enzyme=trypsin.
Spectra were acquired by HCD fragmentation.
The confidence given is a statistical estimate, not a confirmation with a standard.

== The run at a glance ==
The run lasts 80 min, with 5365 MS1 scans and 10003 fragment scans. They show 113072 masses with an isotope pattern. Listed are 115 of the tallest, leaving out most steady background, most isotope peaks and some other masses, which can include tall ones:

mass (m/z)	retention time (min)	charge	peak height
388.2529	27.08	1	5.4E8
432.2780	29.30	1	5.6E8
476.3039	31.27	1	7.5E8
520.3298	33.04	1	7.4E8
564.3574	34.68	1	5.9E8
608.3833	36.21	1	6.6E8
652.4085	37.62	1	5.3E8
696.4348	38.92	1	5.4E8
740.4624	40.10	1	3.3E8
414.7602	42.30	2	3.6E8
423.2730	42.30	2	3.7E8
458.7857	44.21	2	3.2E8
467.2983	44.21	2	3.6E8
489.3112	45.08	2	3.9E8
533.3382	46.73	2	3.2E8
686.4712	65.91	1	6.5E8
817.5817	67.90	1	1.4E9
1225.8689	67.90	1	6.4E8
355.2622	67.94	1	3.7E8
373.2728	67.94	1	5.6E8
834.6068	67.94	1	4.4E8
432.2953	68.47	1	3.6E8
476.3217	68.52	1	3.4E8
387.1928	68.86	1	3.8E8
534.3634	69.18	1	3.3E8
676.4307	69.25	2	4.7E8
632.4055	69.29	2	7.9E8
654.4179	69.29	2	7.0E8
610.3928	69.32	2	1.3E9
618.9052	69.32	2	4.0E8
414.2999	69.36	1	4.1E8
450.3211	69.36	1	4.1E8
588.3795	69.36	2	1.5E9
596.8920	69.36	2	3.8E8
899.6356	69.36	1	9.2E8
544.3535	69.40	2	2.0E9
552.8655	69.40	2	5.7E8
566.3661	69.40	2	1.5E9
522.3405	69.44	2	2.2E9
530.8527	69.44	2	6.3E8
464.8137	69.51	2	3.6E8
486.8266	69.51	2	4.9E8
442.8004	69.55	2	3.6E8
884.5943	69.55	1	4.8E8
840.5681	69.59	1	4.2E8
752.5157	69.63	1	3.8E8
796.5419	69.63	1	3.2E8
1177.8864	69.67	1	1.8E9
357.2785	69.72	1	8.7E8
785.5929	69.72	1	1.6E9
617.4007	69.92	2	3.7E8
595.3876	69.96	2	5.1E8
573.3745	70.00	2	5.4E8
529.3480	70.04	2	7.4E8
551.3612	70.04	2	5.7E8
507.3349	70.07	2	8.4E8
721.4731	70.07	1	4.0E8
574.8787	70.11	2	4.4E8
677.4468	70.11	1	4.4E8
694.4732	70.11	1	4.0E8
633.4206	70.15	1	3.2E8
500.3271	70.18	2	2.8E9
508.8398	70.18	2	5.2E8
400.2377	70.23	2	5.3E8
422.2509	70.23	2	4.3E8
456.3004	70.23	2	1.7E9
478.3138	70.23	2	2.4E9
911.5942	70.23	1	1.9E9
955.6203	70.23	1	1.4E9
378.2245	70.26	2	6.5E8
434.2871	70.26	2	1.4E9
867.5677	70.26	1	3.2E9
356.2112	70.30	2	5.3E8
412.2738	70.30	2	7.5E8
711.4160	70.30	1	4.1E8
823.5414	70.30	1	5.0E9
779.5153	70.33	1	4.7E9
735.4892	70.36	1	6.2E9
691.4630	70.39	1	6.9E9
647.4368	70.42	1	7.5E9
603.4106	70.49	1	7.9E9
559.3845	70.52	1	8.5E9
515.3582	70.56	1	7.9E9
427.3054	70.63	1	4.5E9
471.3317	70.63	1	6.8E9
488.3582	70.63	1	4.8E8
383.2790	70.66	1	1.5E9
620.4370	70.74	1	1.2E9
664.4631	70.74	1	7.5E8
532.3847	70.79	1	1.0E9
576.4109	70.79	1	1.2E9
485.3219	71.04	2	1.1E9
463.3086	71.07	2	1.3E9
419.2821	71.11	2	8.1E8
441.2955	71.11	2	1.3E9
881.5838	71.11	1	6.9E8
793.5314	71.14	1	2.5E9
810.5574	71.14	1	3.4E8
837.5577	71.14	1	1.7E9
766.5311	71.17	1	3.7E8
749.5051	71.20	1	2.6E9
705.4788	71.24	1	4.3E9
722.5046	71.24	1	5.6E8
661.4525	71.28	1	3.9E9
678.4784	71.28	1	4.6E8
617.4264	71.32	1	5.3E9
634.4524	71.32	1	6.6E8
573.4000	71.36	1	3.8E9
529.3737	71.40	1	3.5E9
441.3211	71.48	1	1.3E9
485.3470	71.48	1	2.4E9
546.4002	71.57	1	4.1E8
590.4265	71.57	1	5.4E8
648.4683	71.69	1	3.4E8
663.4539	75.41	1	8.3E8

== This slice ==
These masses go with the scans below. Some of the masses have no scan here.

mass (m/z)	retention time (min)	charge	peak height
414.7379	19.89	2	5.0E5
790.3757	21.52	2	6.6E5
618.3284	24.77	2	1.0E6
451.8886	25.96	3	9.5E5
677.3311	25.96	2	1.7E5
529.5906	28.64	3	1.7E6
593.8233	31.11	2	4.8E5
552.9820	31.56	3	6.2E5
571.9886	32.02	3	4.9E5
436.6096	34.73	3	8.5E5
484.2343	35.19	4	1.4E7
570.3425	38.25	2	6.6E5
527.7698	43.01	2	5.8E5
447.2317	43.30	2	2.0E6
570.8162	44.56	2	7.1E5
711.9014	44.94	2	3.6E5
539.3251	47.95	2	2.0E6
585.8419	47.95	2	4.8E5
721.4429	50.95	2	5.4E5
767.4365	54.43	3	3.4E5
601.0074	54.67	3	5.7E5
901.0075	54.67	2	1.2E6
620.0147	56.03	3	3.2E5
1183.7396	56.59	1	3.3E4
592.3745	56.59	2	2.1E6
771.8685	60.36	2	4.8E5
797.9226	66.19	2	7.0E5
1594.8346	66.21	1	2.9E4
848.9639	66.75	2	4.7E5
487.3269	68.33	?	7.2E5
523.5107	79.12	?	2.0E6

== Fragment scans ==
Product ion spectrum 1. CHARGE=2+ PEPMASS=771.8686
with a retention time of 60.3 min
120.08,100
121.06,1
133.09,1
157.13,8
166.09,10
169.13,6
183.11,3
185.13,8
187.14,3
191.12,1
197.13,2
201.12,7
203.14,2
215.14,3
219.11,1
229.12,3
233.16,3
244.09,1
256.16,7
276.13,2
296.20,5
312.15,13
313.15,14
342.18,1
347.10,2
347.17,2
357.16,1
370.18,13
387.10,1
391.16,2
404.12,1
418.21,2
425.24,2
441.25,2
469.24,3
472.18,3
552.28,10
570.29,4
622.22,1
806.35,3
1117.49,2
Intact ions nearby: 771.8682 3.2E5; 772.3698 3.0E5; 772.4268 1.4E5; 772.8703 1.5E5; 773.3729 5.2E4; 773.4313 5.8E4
What each peak is:
120.08 → imm F
157.13 → a2
166.09 → y1
169.13 → PV-CO internal
185.13 → b2
191.12 → AF-CO internal
197.13 → PV internal
201.12 → DL-CO internal
219.11 → AF internal
229.12 → DL internal
244.09 → QD internal
256.16 → b3
276.13 → FQ internal
312.15 → PVD internal
313.15 → y2
347.17 → AFQ internal
357.16 → C[Carbamidomethyl]PV internal
391.16 → FQD internal
404.12 → QDC[Carbamidomethyl] internal
425.24 → PVDL internal
472.18 → DC[Carbamidomethyl]PV internal
806.35 → b7
1117.49 → b10
Putative peptide: AIAFQDC[Carbamidomethyl]PVDLFF
How sure: 0.99

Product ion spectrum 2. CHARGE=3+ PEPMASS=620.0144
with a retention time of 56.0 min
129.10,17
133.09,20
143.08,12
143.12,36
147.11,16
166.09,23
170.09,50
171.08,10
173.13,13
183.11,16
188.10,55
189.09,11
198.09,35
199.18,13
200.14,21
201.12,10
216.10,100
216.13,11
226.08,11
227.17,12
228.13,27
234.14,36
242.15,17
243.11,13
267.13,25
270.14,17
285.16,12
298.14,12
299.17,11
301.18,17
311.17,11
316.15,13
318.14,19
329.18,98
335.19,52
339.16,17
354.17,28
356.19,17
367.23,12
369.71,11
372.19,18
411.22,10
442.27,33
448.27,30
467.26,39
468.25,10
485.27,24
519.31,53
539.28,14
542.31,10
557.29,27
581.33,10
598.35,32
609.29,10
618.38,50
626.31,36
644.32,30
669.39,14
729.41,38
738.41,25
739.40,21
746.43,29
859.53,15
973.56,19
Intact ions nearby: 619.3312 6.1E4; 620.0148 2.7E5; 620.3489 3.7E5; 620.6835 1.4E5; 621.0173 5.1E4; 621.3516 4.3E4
What each peak is:
129.10 → y1-H2O
147.11 → y1
171.08 → TS-H2O internal
173.13 → SI-CO internal
183.11 → SI-H2O internal
188.10 → a2
189.09 → TS internal
198.09 → b2-H2O
199.18 → LL-CO internal
200.14 → NL-CO internal
201.12 → SI internal
216.10 → b2
216.13 → y2-H2O
227.17 → LL internal
228.13 → NL internal
234.14 → y2
242.15 → IQ internal
243.11 → QN internal
298.14 → LDS-H2O internal
299.17 → QVA internal
301.18 → a3
311.17 → b3-H2O
316.15 → LDS internal
329.18 → b3
335.19 → y3
356.19 → IQN internal
442.27 → b4
448.27 → y4
519.31 → y5
539.28 → b5-H2O
542.31 → y10-H2O 2+
557.29 → b5
618.38 → y6
626.31 → b6-H2O
644.32 → b6
729.41 → y7-NH3
739.40 → b7-H2O
746.43 → y7
859.53 → y8
973.56 → y9
Putative peptide: [Carbamidomethyl]-SALLDSIQNLQVALTSK
How sure: 0.75

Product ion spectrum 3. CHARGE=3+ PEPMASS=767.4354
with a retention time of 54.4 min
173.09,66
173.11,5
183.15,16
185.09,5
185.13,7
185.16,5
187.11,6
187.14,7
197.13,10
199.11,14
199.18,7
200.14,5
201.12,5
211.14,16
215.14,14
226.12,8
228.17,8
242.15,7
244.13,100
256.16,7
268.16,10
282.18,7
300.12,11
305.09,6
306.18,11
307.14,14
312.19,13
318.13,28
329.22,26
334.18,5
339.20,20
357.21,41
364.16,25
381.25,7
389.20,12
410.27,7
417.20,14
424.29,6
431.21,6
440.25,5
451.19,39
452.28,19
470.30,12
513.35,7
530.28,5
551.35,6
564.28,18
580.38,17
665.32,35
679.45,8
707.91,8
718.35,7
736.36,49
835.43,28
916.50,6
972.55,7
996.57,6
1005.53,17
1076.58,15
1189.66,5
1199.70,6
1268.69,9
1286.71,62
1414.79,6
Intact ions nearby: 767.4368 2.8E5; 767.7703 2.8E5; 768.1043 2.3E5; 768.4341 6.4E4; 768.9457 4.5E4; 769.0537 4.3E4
What each peak is:
173.09 → b2
183.15 → PI-CO internal
185.13 → AL internal
187.14 → IT-CO internal
197.13 → IT-H2O internal
201.12 → LS internal
211.14 → PI internal
215.14 → IT internal
226.12 → b3-H2O
228.17 → VK internal
242.15 → IAG internal
244.13 → b3
256.16 → AAL internal
282.18 → PIA internal
300.12 → TTD-H2O internal
305.09 → SGC[Carbamidomethyl] internal
307.14 → y2
318.13 → TTD internal
329.22 → a4
339.20 → b4-H2O
357.21 → b4
364.16 → y3
410.27 → KPIA internal
417.20 → TTDV internal
431.21 → ITTD internal
440.25 → DVKP internal
451.19 → y4
452.28 → b5-H2O
470.30 → b5
530.28 → y11-NH3 2+
551.35 → PIAGLV internal
564.28 → y5
665.32 → y6
707.91 → y14 2+
718.35 → y7-H2O
736.36 → y7
835.43 → y8
996.57 → b10-H2O
1005.53 → y10
1076.58 → y11
1189.66 → y12
1268.69 → y13-H2O
1286.71 → y13
Putative peptide: TAALITTDVKPIAGLVATLSGC[Carbamidomethyl]K
How sure: 0.99

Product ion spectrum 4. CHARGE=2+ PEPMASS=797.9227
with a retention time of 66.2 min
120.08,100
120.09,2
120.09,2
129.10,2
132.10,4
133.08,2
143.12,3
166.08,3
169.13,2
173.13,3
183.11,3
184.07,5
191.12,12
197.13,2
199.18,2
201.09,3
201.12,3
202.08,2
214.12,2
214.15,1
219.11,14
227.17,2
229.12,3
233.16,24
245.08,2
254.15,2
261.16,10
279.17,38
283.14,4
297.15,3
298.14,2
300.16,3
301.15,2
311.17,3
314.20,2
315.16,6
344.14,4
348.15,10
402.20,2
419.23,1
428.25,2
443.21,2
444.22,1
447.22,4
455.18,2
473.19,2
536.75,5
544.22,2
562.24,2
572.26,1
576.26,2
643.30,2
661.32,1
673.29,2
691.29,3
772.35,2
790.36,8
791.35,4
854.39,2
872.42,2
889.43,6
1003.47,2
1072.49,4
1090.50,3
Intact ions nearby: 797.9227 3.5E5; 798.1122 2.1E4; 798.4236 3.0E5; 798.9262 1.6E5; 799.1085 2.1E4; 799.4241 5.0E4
What each peak is:
120.08 → imm F
132.10 → y1
173.13 → SI-CO internal
183.11 → SI-H2O internal
184.07 → NS-H2O internal
191.12 → a2
199.18 → IL-CO internal
201.09 → AE internal
201.12 → SI internal
202.08 → NS internal
214.12 → VN internal
219.11 → b2
227.17 → IL internal
229.12 → EV internal
245.08 → ED internal
261.16 → y2-H2O
279.17 → y2
283.14 → VNS-H2O internal
297.15 → NSI-H2O internal
300.16 → AEV internal
301.15 → VNS internal
314.20 → SIL internal
315.16 → NSI internal
344.14 → VED internal
348.15 → b3
419.23 → a4
443.21 → VEDV internal
447.22 → b4
576.26 → b5
691.29 → b6
772.35 → b7-H2O
790.36 → b7
889.43 → b8
1003.47 → b9
1072.49 → b10-H2O
1090.50 → b10
Putative peptide: FAEVEDVVNSILFL
How sure: 0.99

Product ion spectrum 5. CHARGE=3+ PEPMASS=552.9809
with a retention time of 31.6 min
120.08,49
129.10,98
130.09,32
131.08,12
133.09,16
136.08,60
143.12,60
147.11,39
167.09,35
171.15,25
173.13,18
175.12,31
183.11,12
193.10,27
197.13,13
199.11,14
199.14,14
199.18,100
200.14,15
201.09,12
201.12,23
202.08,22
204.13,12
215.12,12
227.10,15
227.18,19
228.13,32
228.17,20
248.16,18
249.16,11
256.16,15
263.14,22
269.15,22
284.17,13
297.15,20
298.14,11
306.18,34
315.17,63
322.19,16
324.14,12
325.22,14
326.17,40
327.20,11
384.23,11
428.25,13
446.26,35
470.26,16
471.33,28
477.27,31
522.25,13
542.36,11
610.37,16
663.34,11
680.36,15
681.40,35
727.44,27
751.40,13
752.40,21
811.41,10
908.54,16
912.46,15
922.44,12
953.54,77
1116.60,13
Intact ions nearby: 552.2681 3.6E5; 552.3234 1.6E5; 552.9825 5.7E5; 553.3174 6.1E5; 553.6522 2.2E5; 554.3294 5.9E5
What each peak is:
129.10 → y1-H2O
130.09 → y1-NH3
136.08 → imm Y
147.11 → y1
199.18 → a2
227.18 → b2
297.15 → QAP internal
315.17 → INS internal
325.22 → PVK internal
327.20 → y6-NH3 2+
428.25 → b4
471.33 → y4
477.27 → y9 2+
542.36 → y5
727.44 → y7
953.54 → y9
1116.60 → y10
Putative peptide: LINSLYPEGQAPVKK
How sure: 0.99

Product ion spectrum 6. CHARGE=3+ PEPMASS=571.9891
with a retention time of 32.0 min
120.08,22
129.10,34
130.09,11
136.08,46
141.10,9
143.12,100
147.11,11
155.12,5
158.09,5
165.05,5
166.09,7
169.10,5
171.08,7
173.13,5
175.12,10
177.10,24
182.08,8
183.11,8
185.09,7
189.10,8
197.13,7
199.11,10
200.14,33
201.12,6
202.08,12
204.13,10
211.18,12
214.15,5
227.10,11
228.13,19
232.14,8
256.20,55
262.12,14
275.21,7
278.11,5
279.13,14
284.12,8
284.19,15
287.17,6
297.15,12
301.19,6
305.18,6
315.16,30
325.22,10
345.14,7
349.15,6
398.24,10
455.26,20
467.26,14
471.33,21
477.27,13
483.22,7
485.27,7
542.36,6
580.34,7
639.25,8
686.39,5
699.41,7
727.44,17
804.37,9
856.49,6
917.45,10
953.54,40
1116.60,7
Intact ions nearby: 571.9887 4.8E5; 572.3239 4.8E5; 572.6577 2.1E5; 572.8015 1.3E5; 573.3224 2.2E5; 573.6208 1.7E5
Relative to scan 5, this peptide measures about 57.02 Da heavier. The peaks in common include that scan's y1, y4, y5, y7, y9, y9 2+ and y10. Shifted by that mass: scan 5's b2 to 284.19, b4 to 485.27.
What each peak is:
129.10 → y1-H2O
130.09 → y1-NH3
136.08 → imm Y
141.10 → AP-CO internal
143.12 → a1
147.11 → y1
169.10 → AP internal
173.13 → SL-CO internal
183.11 → SL-H2O internal
197.13 → PV internal
199.11 → PE-CO internal
200.14 → IN-CO internal
201.12 → SL internal
202.08 → NS internal
227.10 → PE internal
228.13 → IN internal
256.20 → a2
275.21 → y2
284.12 → PEG internal
284.19 → b2
297.15 → QAP internal
315.16 → INS internal
325.22 → PVK internal
398.24 → b3
467.26 → b4-H2O
471.33 → y4
477.27 → y9 2+
483.22 → PEGQA internal
485.27 → b4
542.36 → y5
580.34 → b5-H2O
727.44 → y7
856.49 → y8
953.54 → y9
1116.60 → y10
Putative peptide: [Carbamidomethyl]-LINSLYPEGQAPVKK
How sure: 0.70

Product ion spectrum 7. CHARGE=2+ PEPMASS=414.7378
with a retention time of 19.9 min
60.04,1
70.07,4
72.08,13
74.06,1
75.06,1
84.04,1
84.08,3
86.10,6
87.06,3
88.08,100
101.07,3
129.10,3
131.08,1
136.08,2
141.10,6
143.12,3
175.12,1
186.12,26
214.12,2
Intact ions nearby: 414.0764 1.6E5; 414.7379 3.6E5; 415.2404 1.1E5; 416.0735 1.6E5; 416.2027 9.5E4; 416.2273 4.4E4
What each peak is: none made
Putative peptide: no peptide assigned

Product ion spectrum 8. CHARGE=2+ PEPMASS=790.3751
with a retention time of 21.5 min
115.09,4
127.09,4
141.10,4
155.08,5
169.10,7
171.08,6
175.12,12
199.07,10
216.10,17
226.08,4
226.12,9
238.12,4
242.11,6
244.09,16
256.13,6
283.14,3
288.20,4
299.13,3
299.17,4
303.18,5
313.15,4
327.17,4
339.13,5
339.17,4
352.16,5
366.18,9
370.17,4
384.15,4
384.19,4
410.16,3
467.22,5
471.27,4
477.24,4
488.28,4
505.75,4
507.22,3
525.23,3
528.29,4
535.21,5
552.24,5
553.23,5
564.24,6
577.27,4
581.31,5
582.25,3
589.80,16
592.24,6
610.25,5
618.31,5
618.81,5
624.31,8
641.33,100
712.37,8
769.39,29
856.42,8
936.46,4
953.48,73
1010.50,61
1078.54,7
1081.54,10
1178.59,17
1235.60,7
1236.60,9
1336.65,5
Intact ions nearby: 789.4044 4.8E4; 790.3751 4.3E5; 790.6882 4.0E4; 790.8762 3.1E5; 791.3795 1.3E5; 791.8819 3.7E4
What each peak is:
127.09 → GP-CO internal
141.10 → PA-CO internal
155.08 → GP internal
169.10 → PA internal
175.12 → y1
216.10 → a2
226.08 → b2-H2O
226.12 → GPA internal
238.12 → TGP-H2O internal
242.11 → GPS internal
244.09 → b2
256.13 → TGP internal
283.14 → GPAG internal
299.13 → GPSG internal
313.15 → AGPS internal
327.17 → TGPA internal
384.15 → b4-H2O
467.22 → PAGPSG internal
477.24 → y11 2+
505.75 → y12 2+
552.24 → b6-H2O
589.80 → y14 2+
618.31 → y15 2+
618.81 → y15 2+ isotope
624.31 → y7-NH3
641.33 → y7
712.37 → y8
769.39 → y9
856.42 → y10
936.46 → y11-NH3
953.48 → y11
1010.50 → y12
1081.54 → y13
1178.59 → y14
1235.60 → y15
1236.60 → y15 isotope
1336.65 → y16
Putative peptide: [Carbamidomethyl]-GETGPAGPSGAPGPAGSR
How sure: 0.35
Alternatives: GE[Carbamidomethyl]TGPAGPSGAPGPAGSR, probability 0.25
Same sequence; the site is what is uncertain.

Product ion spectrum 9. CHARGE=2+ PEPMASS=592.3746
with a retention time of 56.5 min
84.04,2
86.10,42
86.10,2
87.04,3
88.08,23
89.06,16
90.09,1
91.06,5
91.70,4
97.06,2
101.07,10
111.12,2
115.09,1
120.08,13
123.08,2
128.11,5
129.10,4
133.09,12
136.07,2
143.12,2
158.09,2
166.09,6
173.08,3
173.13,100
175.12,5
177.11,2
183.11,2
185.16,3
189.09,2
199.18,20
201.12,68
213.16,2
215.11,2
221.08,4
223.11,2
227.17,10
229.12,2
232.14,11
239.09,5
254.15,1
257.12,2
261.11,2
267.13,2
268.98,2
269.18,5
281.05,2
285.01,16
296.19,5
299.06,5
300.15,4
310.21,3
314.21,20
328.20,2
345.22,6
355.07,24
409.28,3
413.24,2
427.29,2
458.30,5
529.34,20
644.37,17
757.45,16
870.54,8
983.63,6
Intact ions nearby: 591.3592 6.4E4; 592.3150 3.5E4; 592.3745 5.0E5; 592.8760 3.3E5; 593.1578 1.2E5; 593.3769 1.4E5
What each peak is:
86.10 → imm L/I
158.09 → y1-NH3
173.13 → a2
175.12 → y1
183.11 → b2-H2O
185.16 → VL-CO internal
199.18 → LL-CO internal
201.12 → b2
213.16 → VL internal
215.11 → y2-NH3
227.17 → LL internal
229.12 → LD internal
232.14 → y2
296.19 → b3-H2O
300.15 → LDA internal
314.21 → b3
328.20 → y3-NH3
345.22 → y3
409.28 → b4-H2O
413.24 → LLDA internal
427.29 → b4
458.30 → y4
529.34 → y5
644.37 → y6
757.45 → y7
870.54 → y8
983.63 → y9
Putative peptide: TVLLLDALLGR
How sure: 0.99

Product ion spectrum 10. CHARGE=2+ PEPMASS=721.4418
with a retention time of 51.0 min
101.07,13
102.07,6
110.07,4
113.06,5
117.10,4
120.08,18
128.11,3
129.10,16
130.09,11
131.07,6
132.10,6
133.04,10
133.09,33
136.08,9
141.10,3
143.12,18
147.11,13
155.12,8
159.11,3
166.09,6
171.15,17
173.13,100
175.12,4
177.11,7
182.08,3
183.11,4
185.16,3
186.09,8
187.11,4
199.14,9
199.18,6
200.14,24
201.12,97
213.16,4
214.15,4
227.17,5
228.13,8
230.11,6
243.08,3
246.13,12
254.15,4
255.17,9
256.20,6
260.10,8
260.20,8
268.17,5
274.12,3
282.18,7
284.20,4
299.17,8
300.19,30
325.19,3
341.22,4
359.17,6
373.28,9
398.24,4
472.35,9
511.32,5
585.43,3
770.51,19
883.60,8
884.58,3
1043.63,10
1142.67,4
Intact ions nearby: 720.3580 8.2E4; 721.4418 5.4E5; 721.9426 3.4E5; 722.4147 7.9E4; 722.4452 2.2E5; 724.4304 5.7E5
What each peak is:
101.07 → imm Q
129.10 → y1-H2O
130.09 → y1-NH3
133.04 → imm C(cam)
147.11 → y1
171.15 → VV-CO internal
173.13 → a2
183.11 → b2-H2O
185.16 → IV-CO internal
186.09 → GQ internal
199.14 → VV internal
199.18 → LL-CO internal
201.12 → b2
213.16 → IV internal
227.17 → LL internal
246.13 → C[Carbamidomethyl]I-CO internal
260.10 → VC[Carbamidomethyl] internal
260.20 → y2
274.12 → C[Carbamidomethyl]I internal
282.18 → b3-H2O
299.17 → IGQ internal
300.19 → b3
341.22 → QIV internal
359.17 → VVC[Carbamidomethyl] internal
373.28 → y3
398.24 → GQIV internal
472.35 → y4
585.43 → y5
770.51 → y7
883.60 → y8
1043.63 → y9
Putative peptide: TVVVC[Carbamidomethyl]IGQIVLLK
How sure: 0.99

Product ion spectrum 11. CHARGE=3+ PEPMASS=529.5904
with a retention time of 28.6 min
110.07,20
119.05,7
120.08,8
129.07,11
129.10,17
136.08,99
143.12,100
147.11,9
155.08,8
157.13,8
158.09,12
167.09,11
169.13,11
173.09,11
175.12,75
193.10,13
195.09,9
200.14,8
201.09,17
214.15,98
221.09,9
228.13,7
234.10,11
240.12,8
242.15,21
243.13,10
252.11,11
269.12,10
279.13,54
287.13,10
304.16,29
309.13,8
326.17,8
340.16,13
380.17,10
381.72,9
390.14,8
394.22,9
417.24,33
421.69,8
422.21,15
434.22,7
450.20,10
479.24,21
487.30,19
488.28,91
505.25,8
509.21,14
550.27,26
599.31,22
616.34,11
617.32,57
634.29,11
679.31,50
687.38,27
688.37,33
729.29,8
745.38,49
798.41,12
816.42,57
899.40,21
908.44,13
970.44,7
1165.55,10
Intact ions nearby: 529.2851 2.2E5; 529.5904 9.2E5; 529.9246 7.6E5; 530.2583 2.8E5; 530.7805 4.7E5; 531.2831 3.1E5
What each peak is:
110.07 → imm H
129.07 → GA internal
136.08 → imm Y
143.12 → a1
158.09 → y1-NH3
167.09 → GH-CO internal
173.09 → AE-CO internal
175.12 → y1
193.10 → YG-CO internal
195.09 → GH internal
200.14 → a2
201.09 → AE internal
221.09 → YG internal
228.13 → b2
240.12 → b5 2+
243.13 → LE internal
252.11 → GGH internal
287.13 → y2-NH3
304.16 → y2
309.13 → GGHG internal
340.16 → b7 2+
394.22 → a4
417.24 → y3
421.69 → b8 2+
422.21 → b4
450.20 → b9 2+
479.24 → b5
488.28 → y4
550.27 → b6
599.31 → y5-H2O
617.32 → y5
679.31 → b7
688.37 → y6
745.38 → y7
899.40 → b9
908.44 → y8
970.44 → b10
1165.55 → y11
Putative peptide: [Carbamidomethyl]-IGGHGAEYGAEALER
How sure: 0.60
Alternatives: IGGH[Carbamidomethyl]GAEYGAEALER, probability 0.10
Same sequence; the site is what is uncertain.

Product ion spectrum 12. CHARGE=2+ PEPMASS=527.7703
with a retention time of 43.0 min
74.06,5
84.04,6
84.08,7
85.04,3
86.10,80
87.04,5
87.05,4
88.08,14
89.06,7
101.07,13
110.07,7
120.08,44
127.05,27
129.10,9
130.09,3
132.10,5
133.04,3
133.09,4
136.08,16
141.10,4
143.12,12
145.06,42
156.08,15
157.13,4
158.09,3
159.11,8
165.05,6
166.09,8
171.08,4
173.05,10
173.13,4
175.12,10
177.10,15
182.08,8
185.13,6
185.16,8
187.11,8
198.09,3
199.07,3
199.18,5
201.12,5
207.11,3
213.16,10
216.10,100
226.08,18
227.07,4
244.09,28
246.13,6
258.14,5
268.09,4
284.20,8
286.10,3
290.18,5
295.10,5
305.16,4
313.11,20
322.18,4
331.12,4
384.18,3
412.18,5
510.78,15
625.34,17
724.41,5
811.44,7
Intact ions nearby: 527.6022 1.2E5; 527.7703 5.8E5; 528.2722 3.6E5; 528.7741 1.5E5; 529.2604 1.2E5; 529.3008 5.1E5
What each peak is:
120.08 → imm F
145.06 → a1
158.09 → y1-NH3
159.11 → SV-CO internal
173.05 → b1
175.12 → y1
187.11 → SV internal
216.10 → a2
226.08 → b2-H2O
244.09 → b2
258.14 → ASV internal
305.16 → y2-NH3
313.11 → b3-H2O
322.18 → y2
331.12 → b3
412.18 → b4-H2O
625.34 → y5
724.41 → y6
811.44 → y7
Putative peptide: [Carbamidomethyl]-DASVVGFFR
How sure: 0.80
Alternatives: D[Carbamidomethyl]ASVVGFFR, probability 0.05
Same sequence; the site is what is uncertain.

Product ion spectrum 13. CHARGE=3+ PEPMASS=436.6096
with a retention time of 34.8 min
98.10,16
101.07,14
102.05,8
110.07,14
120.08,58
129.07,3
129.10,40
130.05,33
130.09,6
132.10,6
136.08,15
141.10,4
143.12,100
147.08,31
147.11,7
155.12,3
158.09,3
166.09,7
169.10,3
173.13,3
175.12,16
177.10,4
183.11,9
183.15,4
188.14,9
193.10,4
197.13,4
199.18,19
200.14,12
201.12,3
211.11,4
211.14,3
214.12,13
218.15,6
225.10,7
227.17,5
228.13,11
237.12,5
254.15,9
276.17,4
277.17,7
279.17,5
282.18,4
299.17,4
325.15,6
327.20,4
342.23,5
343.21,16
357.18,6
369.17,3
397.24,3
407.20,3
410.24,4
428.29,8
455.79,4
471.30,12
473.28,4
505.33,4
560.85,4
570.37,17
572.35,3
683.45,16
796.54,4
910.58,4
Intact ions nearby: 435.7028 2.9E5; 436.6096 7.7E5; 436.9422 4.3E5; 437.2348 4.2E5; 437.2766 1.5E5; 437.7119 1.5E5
What each peak is:
101.07 → imm Q
143.12 → a1
158.09 → y1-NH3
175.12 → y1
277.17 → y5-NH3 2+
299.17 → b2
327.20 → VNI internal
342.23 → y6 2+
343.21 → y3
455.79 → y8 2+
471.30 → y4
505.33 → y9 2+
560.85 → y10-NH3 2+
570.37 → y5
683.45 → y6
796.54 → y7
910.58 → y8
Putative peptide: [Carbamidomethyl]-LQVNILVKPAR
How sure: 0.75

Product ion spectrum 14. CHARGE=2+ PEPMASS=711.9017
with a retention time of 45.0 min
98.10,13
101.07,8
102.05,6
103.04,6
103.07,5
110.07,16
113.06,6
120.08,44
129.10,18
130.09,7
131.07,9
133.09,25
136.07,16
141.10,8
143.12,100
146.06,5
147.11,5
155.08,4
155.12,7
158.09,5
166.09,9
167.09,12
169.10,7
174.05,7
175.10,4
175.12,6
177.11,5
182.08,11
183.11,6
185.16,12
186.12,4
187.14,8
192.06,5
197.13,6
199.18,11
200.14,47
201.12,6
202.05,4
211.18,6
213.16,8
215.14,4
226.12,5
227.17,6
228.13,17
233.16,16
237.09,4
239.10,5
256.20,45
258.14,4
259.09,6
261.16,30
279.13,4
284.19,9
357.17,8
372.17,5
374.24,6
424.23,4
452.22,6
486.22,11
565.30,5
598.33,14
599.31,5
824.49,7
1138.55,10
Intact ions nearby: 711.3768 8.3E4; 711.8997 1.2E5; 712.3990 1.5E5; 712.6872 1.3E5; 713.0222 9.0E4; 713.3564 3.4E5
What each peak is:
102.05 → imm E
110.07 → imm H
129.10 → y1-H2O
130.09 → y1-NH3
147.11 → y1
200.14 → a2
228.13 → b2
357.17 → b3
486.22 → b4
598.33 → y6
599.31 → b5
824.49 → y8
Putative peptide: [Carbamidomethyl]-GLEELLIGGSHLK
How sure: 0.60

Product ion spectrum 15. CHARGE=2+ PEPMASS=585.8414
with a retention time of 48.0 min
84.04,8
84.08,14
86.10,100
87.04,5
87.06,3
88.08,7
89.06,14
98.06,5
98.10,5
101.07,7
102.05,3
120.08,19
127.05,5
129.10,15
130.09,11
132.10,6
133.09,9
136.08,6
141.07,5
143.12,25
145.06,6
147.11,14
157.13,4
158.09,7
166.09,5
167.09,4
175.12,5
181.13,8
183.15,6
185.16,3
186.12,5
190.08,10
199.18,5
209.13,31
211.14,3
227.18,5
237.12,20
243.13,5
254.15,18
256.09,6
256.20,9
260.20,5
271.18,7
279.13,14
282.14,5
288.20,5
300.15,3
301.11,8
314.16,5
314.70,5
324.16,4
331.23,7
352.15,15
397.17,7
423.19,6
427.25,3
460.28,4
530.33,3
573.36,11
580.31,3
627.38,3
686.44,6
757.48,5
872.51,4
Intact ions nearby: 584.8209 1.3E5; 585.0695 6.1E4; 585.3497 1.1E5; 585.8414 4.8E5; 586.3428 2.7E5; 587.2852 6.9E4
What each peak is:
84.04 → imm E-H2O
84.08 → imm K-NH3
86.10 → imm L/I
101.07 → imm Q
102.05 → imm E
129.10 → y1-H2O
130.09 → y1-NH3
147.11 → y1
158.09 → a1
260.20 → y2
271.18 → a2
282.14 → b2-NH3
300.15 → LDA internal
331.23 → y3
397.17 → b3-NH3
427.25 → ALLE internal
460.28 → y4
573.36 → y5
580.31 → b5-H2O
686.44 → y6
757.48 → y7
872.51 → y8
Putative peptide: [Carbamidomethyl]-QLDALLEALK
How sure: 0.65

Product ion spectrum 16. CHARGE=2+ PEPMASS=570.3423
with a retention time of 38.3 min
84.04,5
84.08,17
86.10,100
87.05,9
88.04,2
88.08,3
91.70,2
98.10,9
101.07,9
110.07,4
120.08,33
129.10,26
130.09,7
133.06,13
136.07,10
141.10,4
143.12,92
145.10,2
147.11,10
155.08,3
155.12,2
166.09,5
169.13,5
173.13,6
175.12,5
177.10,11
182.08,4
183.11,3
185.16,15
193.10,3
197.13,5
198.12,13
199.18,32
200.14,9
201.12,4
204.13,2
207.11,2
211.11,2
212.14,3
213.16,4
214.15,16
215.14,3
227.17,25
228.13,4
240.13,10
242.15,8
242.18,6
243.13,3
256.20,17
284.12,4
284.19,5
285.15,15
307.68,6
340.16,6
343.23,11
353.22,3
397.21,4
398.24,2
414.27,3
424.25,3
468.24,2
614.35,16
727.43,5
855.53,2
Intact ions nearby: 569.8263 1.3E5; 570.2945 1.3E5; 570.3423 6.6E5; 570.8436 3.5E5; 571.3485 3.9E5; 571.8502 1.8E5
What each peak is:
84.04 → imm Q-NH3
84.08 → imm K-NH3
86.10 → imm L/I
87.05 → imm N
101.07 → imm Q
129.10 → y1-H2O
130.09 → y1-NH3
143.12 → a1
147.11 → y1
285.15 → b2
343.23 → y3
398.24 → b3
414.27 → y4
855.53 → y8
Putative peptide: [Carbamidomethyl]-LNIQSLAPVK
How sure: 0.55

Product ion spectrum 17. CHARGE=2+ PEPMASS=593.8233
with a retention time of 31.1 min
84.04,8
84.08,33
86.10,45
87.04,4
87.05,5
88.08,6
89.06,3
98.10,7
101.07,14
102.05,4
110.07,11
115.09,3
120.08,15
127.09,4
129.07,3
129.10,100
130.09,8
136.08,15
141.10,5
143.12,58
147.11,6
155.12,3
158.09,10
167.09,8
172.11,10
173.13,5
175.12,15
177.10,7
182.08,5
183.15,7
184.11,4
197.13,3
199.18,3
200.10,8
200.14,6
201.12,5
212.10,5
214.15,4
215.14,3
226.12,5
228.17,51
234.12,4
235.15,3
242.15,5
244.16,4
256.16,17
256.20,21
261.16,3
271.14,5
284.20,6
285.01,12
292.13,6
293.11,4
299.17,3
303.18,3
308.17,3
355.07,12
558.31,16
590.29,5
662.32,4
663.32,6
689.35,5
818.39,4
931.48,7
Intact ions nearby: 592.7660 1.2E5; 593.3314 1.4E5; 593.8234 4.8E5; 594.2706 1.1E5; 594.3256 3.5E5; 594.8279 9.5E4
What each peak is:
84.04 → imm E-H2O
86.10 → imm L/I
102.05 → imm E
129.10 → a1
158.09 → y1-NH3
175.12 → y1
228.17 → a2
256.16 → b2
303.18 → y3
590.29 → y6
689.35 → y7
818.39 → y8
931.48 → y9
Putative peptide: [Carbamidomethyl]-VVLEVASEAGR
How sure: 0.70

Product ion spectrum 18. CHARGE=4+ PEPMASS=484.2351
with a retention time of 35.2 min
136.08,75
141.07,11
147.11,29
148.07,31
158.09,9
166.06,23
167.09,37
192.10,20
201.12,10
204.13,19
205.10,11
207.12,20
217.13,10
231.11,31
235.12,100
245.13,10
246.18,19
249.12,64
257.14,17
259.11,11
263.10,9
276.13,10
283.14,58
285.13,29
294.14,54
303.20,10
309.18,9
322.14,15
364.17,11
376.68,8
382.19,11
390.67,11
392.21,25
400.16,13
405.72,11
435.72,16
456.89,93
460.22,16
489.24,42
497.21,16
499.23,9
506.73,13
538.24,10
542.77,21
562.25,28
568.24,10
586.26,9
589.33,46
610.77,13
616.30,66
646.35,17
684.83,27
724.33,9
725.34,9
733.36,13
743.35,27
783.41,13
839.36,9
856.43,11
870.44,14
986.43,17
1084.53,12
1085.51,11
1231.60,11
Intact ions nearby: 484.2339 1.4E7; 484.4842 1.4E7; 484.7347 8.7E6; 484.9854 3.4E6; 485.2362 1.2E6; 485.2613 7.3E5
What each peak is:
136.08 → imm Y
204.13 → y2
207.12 → PH-CO internal
217.13 → FP-CO internal
235.12 → PH internal
245.13 → FP internal
257.14 → HF-CO internal
263.10 → FD internal
285.13 → HF internal
294.14 → a2
303.20 → y3
322.14 → b2
382.19 → FPH internal
392.21 → y8 2+
400.16 → HFD internal
435.72 → y9 2+
456.89 → y13 3+
489.24 → y14 3+
497.21 → PHFD internal
499.23 → HFDV internal
542.77 → y11 2+
589.33 → y6
616.30 → y12 2+
646.35 → y7
684.83 → y13 2+
733.36 → y14 2+
783.41 → y8
870.44 → y9
1084.53 → y11
1231.60 → y12
Putative peptide: [Carbamidomethyl]-TYFPHFDVSHGSAQVKG
How sure: 0.65

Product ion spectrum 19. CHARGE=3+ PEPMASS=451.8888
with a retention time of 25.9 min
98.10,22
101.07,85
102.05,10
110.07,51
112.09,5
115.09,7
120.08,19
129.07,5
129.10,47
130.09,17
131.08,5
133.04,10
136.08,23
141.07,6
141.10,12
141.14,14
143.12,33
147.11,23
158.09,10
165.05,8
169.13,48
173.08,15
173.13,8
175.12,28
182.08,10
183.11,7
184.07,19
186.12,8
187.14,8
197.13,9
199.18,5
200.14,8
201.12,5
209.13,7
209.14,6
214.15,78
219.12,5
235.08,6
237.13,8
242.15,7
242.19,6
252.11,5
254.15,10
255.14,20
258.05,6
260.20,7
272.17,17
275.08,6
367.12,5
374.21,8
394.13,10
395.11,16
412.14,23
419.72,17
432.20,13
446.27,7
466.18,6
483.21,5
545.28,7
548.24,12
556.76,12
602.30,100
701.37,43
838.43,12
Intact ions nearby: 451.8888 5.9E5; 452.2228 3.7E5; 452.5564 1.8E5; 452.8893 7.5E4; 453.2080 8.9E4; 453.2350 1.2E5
What each peak is:
101.07 → a1
110.07 → imm H
112.09 → imm R-NH3
129.07 → b1
133.04 → imm C(cam)
158.09 → y1-NH3
175.12 → y1
209.14 → HV-CO internal
214.15 → a2
237.13 → HV internal
242.15 → b2
252.11 → NH internal
255.14 → y2-NH3
272.17 → y2
275.08 → C[Carbamidomethyl]N internal
412.14 → C[Carbamidomethyl]NH internal
419.72 → y7 2+
432.20 → y3
545.28 → y4
548.24 → y9-NH3 2+
556.76 → y9 2+
602.30 → y5
701.37 → y6
838.43 → y7
Putative peptide: [Carbamidomethyl]-AIC[Carbamidomethyl]NHVGLC[Carbamidomethyl]PR
How sure: 0.85

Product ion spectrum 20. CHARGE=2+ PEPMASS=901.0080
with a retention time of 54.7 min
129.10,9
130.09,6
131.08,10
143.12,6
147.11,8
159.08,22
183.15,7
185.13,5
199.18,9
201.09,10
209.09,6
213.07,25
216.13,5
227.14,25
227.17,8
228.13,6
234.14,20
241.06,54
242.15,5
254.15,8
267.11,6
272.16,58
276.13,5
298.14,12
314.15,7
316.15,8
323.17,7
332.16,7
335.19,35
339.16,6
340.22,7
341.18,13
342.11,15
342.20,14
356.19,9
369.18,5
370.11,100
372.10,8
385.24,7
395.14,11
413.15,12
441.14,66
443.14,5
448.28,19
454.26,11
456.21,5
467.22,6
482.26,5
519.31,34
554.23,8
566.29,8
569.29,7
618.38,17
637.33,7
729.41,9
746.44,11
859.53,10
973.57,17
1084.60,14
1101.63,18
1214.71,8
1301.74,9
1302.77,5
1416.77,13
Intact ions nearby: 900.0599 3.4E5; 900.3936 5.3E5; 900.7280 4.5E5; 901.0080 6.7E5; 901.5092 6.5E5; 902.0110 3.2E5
What each peak is:
129.10 → y1-H2O
130.09 → y1-NH3
131.08 → a2
147.11 → y1
159.08 → b2
185.13 → AL internal
199.18 → LL-CO internal
216.13 → y2-H2O
227.17 → LL internal
228.13 → NL internal
234.14 → y2
242.15 → IQ internal
254.15 → b3-H2O
272.16 → b3
298.14 → LDS-H2O internal
316.15 → LDS internal
335.19 → y3
342.20 → LLD internal
356.19 → IQN internal
385.24 → b4
448.28 → y4
482.26 → b5-H2O
519.31 → y5
569.29 → b6-H2O
618.38 → y6
729.41 → y7-NH3
746.44 → y7
859.53 → y8
973.57 → y9
1084.60 → y10-NH3
1101.63 → y10
1214.71 → y11
1301.74 → y12
1416.77 → y13
Putative peptide: SALLDSIQNLQVALTSK
How sure: 0.99

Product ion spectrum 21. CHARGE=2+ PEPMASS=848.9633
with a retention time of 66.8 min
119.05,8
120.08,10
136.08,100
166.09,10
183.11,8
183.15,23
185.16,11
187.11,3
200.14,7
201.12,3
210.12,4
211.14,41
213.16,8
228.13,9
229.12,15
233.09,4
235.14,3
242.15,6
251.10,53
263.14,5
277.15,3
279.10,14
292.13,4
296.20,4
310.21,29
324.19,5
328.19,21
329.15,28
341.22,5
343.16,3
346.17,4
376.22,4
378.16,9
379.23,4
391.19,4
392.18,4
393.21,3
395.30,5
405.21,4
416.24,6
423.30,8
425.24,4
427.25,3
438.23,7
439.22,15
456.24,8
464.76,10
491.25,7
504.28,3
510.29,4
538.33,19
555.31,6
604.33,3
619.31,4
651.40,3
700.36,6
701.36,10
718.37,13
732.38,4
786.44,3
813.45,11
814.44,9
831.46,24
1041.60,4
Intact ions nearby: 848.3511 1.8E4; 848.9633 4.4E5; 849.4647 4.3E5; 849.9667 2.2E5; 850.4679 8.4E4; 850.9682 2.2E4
What each peak is:
120.08 → imm F
136.08 → imm Y
166.09 → y1
183.15 → LP-CO internal
185.16 → VL-CO internal
200.14 → a2
201.12 → LD-CO internal
210.12 → b2-H2O
211.14 → LP internal
213.16 → VL internal
228.13 → b2
229.12 → LD internal
235.14 → VY-CO internal
251.10 → DY-CO internal
263.14 → VY internal
277.15 → YL internal
279.10 → DY internal
310.21 → PLV internal
324.19 → b3-NH3
328.19 → VLD internal
329.15 → y2
341.22 → b3
376.22 → VYL internal
378.16 → DVY internal
392.18 → IDY internal
423.30 → LPLV internal
427.25 → VLDV internal
439.22 → b4-NH3
456.24 → b4
491.25 → LDVY internal
555.31 → b5
700.36 → b6-H2O
718.37 → b6
813.45 → b7-H2O
831.46 → b7
1041.60 → b9
Putative peptide: QVLDVYLPLVIDYF
How sure: 0.99

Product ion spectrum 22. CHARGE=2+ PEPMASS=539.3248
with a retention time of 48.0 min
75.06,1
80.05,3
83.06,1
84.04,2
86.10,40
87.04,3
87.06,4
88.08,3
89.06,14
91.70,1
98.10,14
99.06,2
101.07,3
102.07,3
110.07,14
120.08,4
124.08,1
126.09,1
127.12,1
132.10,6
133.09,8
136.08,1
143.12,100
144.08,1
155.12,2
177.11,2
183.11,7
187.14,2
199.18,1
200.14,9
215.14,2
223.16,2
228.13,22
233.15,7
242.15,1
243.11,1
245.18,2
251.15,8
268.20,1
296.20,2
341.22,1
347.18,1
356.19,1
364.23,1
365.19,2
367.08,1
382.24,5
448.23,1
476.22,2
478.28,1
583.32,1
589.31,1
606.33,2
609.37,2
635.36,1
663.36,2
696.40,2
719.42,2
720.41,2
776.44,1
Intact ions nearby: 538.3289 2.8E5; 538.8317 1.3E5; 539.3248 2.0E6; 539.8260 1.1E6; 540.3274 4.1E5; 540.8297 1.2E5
What each peak is: none made
Putative peptide: no reliable match

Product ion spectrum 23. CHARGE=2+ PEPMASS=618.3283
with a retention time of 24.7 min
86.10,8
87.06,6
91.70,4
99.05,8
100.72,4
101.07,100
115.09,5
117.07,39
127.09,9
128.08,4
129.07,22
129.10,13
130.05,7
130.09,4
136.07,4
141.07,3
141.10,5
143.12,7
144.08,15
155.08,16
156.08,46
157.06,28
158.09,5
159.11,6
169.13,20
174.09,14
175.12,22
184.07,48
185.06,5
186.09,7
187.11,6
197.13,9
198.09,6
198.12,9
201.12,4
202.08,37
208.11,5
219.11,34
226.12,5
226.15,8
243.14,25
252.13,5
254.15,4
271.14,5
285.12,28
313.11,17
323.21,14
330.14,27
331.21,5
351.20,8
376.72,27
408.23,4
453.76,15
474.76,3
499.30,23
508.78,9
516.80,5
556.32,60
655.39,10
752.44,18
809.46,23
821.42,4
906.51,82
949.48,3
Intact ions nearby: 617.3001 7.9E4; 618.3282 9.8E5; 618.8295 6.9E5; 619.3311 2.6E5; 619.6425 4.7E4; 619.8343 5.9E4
What each peak is:
101.07 → imm Q
117.07 → a1
127.09 → PG-CO internal
129.07 → AG internal
155.08 → PG internal
158.09 → y1-NH3
169.13 → PV-CO internal
174.09 → a2
175.12 → y1
184.07 → b2-H2O
186.09 → GQ internal
197.13 → PV internal
198.12 → QP-CO internal
202.08 → b2
226.12 → QP internal
252.13 → PGP internal
254.15 → GPV internal
313.11 → b3-NH3
330.14 → b3
331.21 → y3
351.20 → PGPV internal
376.72 → y8 2+
453.76 → y10 2+
499.30 → y5
556.32 → y6
655.39 → y7
752.44 → y8
809.46 → y9
906.51 → y10
Putative peptide: [Carbamidomethyl]-SGQPGPVGPAGVR
How sure: 0.70

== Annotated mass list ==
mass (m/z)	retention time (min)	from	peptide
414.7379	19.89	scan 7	unassigned
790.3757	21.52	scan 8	[Carbamidomethyl]-GETGPAGPSGAPGPAGSR (only a guess)
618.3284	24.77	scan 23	[Carbamidomethyl]-SGQPGPVGPAGVR (uncertain)
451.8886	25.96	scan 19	[Carbamidomethyl]-AIC[Carbamidomethyl]NHVGLC[Carbamidomethyl]PR
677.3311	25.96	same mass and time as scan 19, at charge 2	[Carbamidomethyl]-AIC[Carbamidomethyl]NHVGLC[Carbamidomethyl]PR
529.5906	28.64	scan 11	[Carbamidomethyl]-IGGHGAEYGAEALER (uncertain)
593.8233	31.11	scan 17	[Carbamidomethyl]-VVLEVASEAGR (uncertain)
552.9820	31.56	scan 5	LINSLYPEGQAPVKK
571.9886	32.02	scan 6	[Carbamidomethyl]-LINSLYPEGQAPVKK (uncertain)
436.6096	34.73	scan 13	[Carbamidomethyl]-LQVNILVKPAR (uncertain)
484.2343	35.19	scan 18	[Carbamidomethyl]-TYFPHFDVSHGSAQVKG (uncertain)
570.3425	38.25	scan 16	[Carbamidomethyl]-LNIQSLAPVK (uncertain)
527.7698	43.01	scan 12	[Carbamidomethyl]-DASVVGFFR (site uncertain)
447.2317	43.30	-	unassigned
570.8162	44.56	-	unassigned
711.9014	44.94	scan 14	[Carbamidomethyl]-GLEELLIGGSHLK (uncertain)
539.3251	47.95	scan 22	unassigned
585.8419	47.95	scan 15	[Carbamidomethyl]-QLDALLEALK (uncertain)
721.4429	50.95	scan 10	TVVVC[Carbamidomethyl]IGQIVLLK
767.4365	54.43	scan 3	TAALITTDVKPIAGLVATLSGC[Carbamidomethyl]K
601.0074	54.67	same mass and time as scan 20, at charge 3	SALLDSIQNLQVALTSK
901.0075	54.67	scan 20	SALLDSIQNLQVALTSK
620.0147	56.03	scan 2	[Carbamidomethyl]-SALLDSIQNLQVALTSK (uncertain)
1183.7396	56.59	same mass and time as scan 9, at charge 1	TVLLLDALLGR
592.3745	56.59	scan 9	TVLLLDALLGR
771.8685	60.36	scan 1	AIAFQDC[Carbamidomethyl]PVDLFF
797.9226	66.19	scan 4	FAEVEDVVNSILFL
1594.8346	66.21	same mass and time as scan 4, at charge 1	FAEVEDVVNSILFL
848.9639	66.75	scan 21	QVLDVYLPLVIDYF
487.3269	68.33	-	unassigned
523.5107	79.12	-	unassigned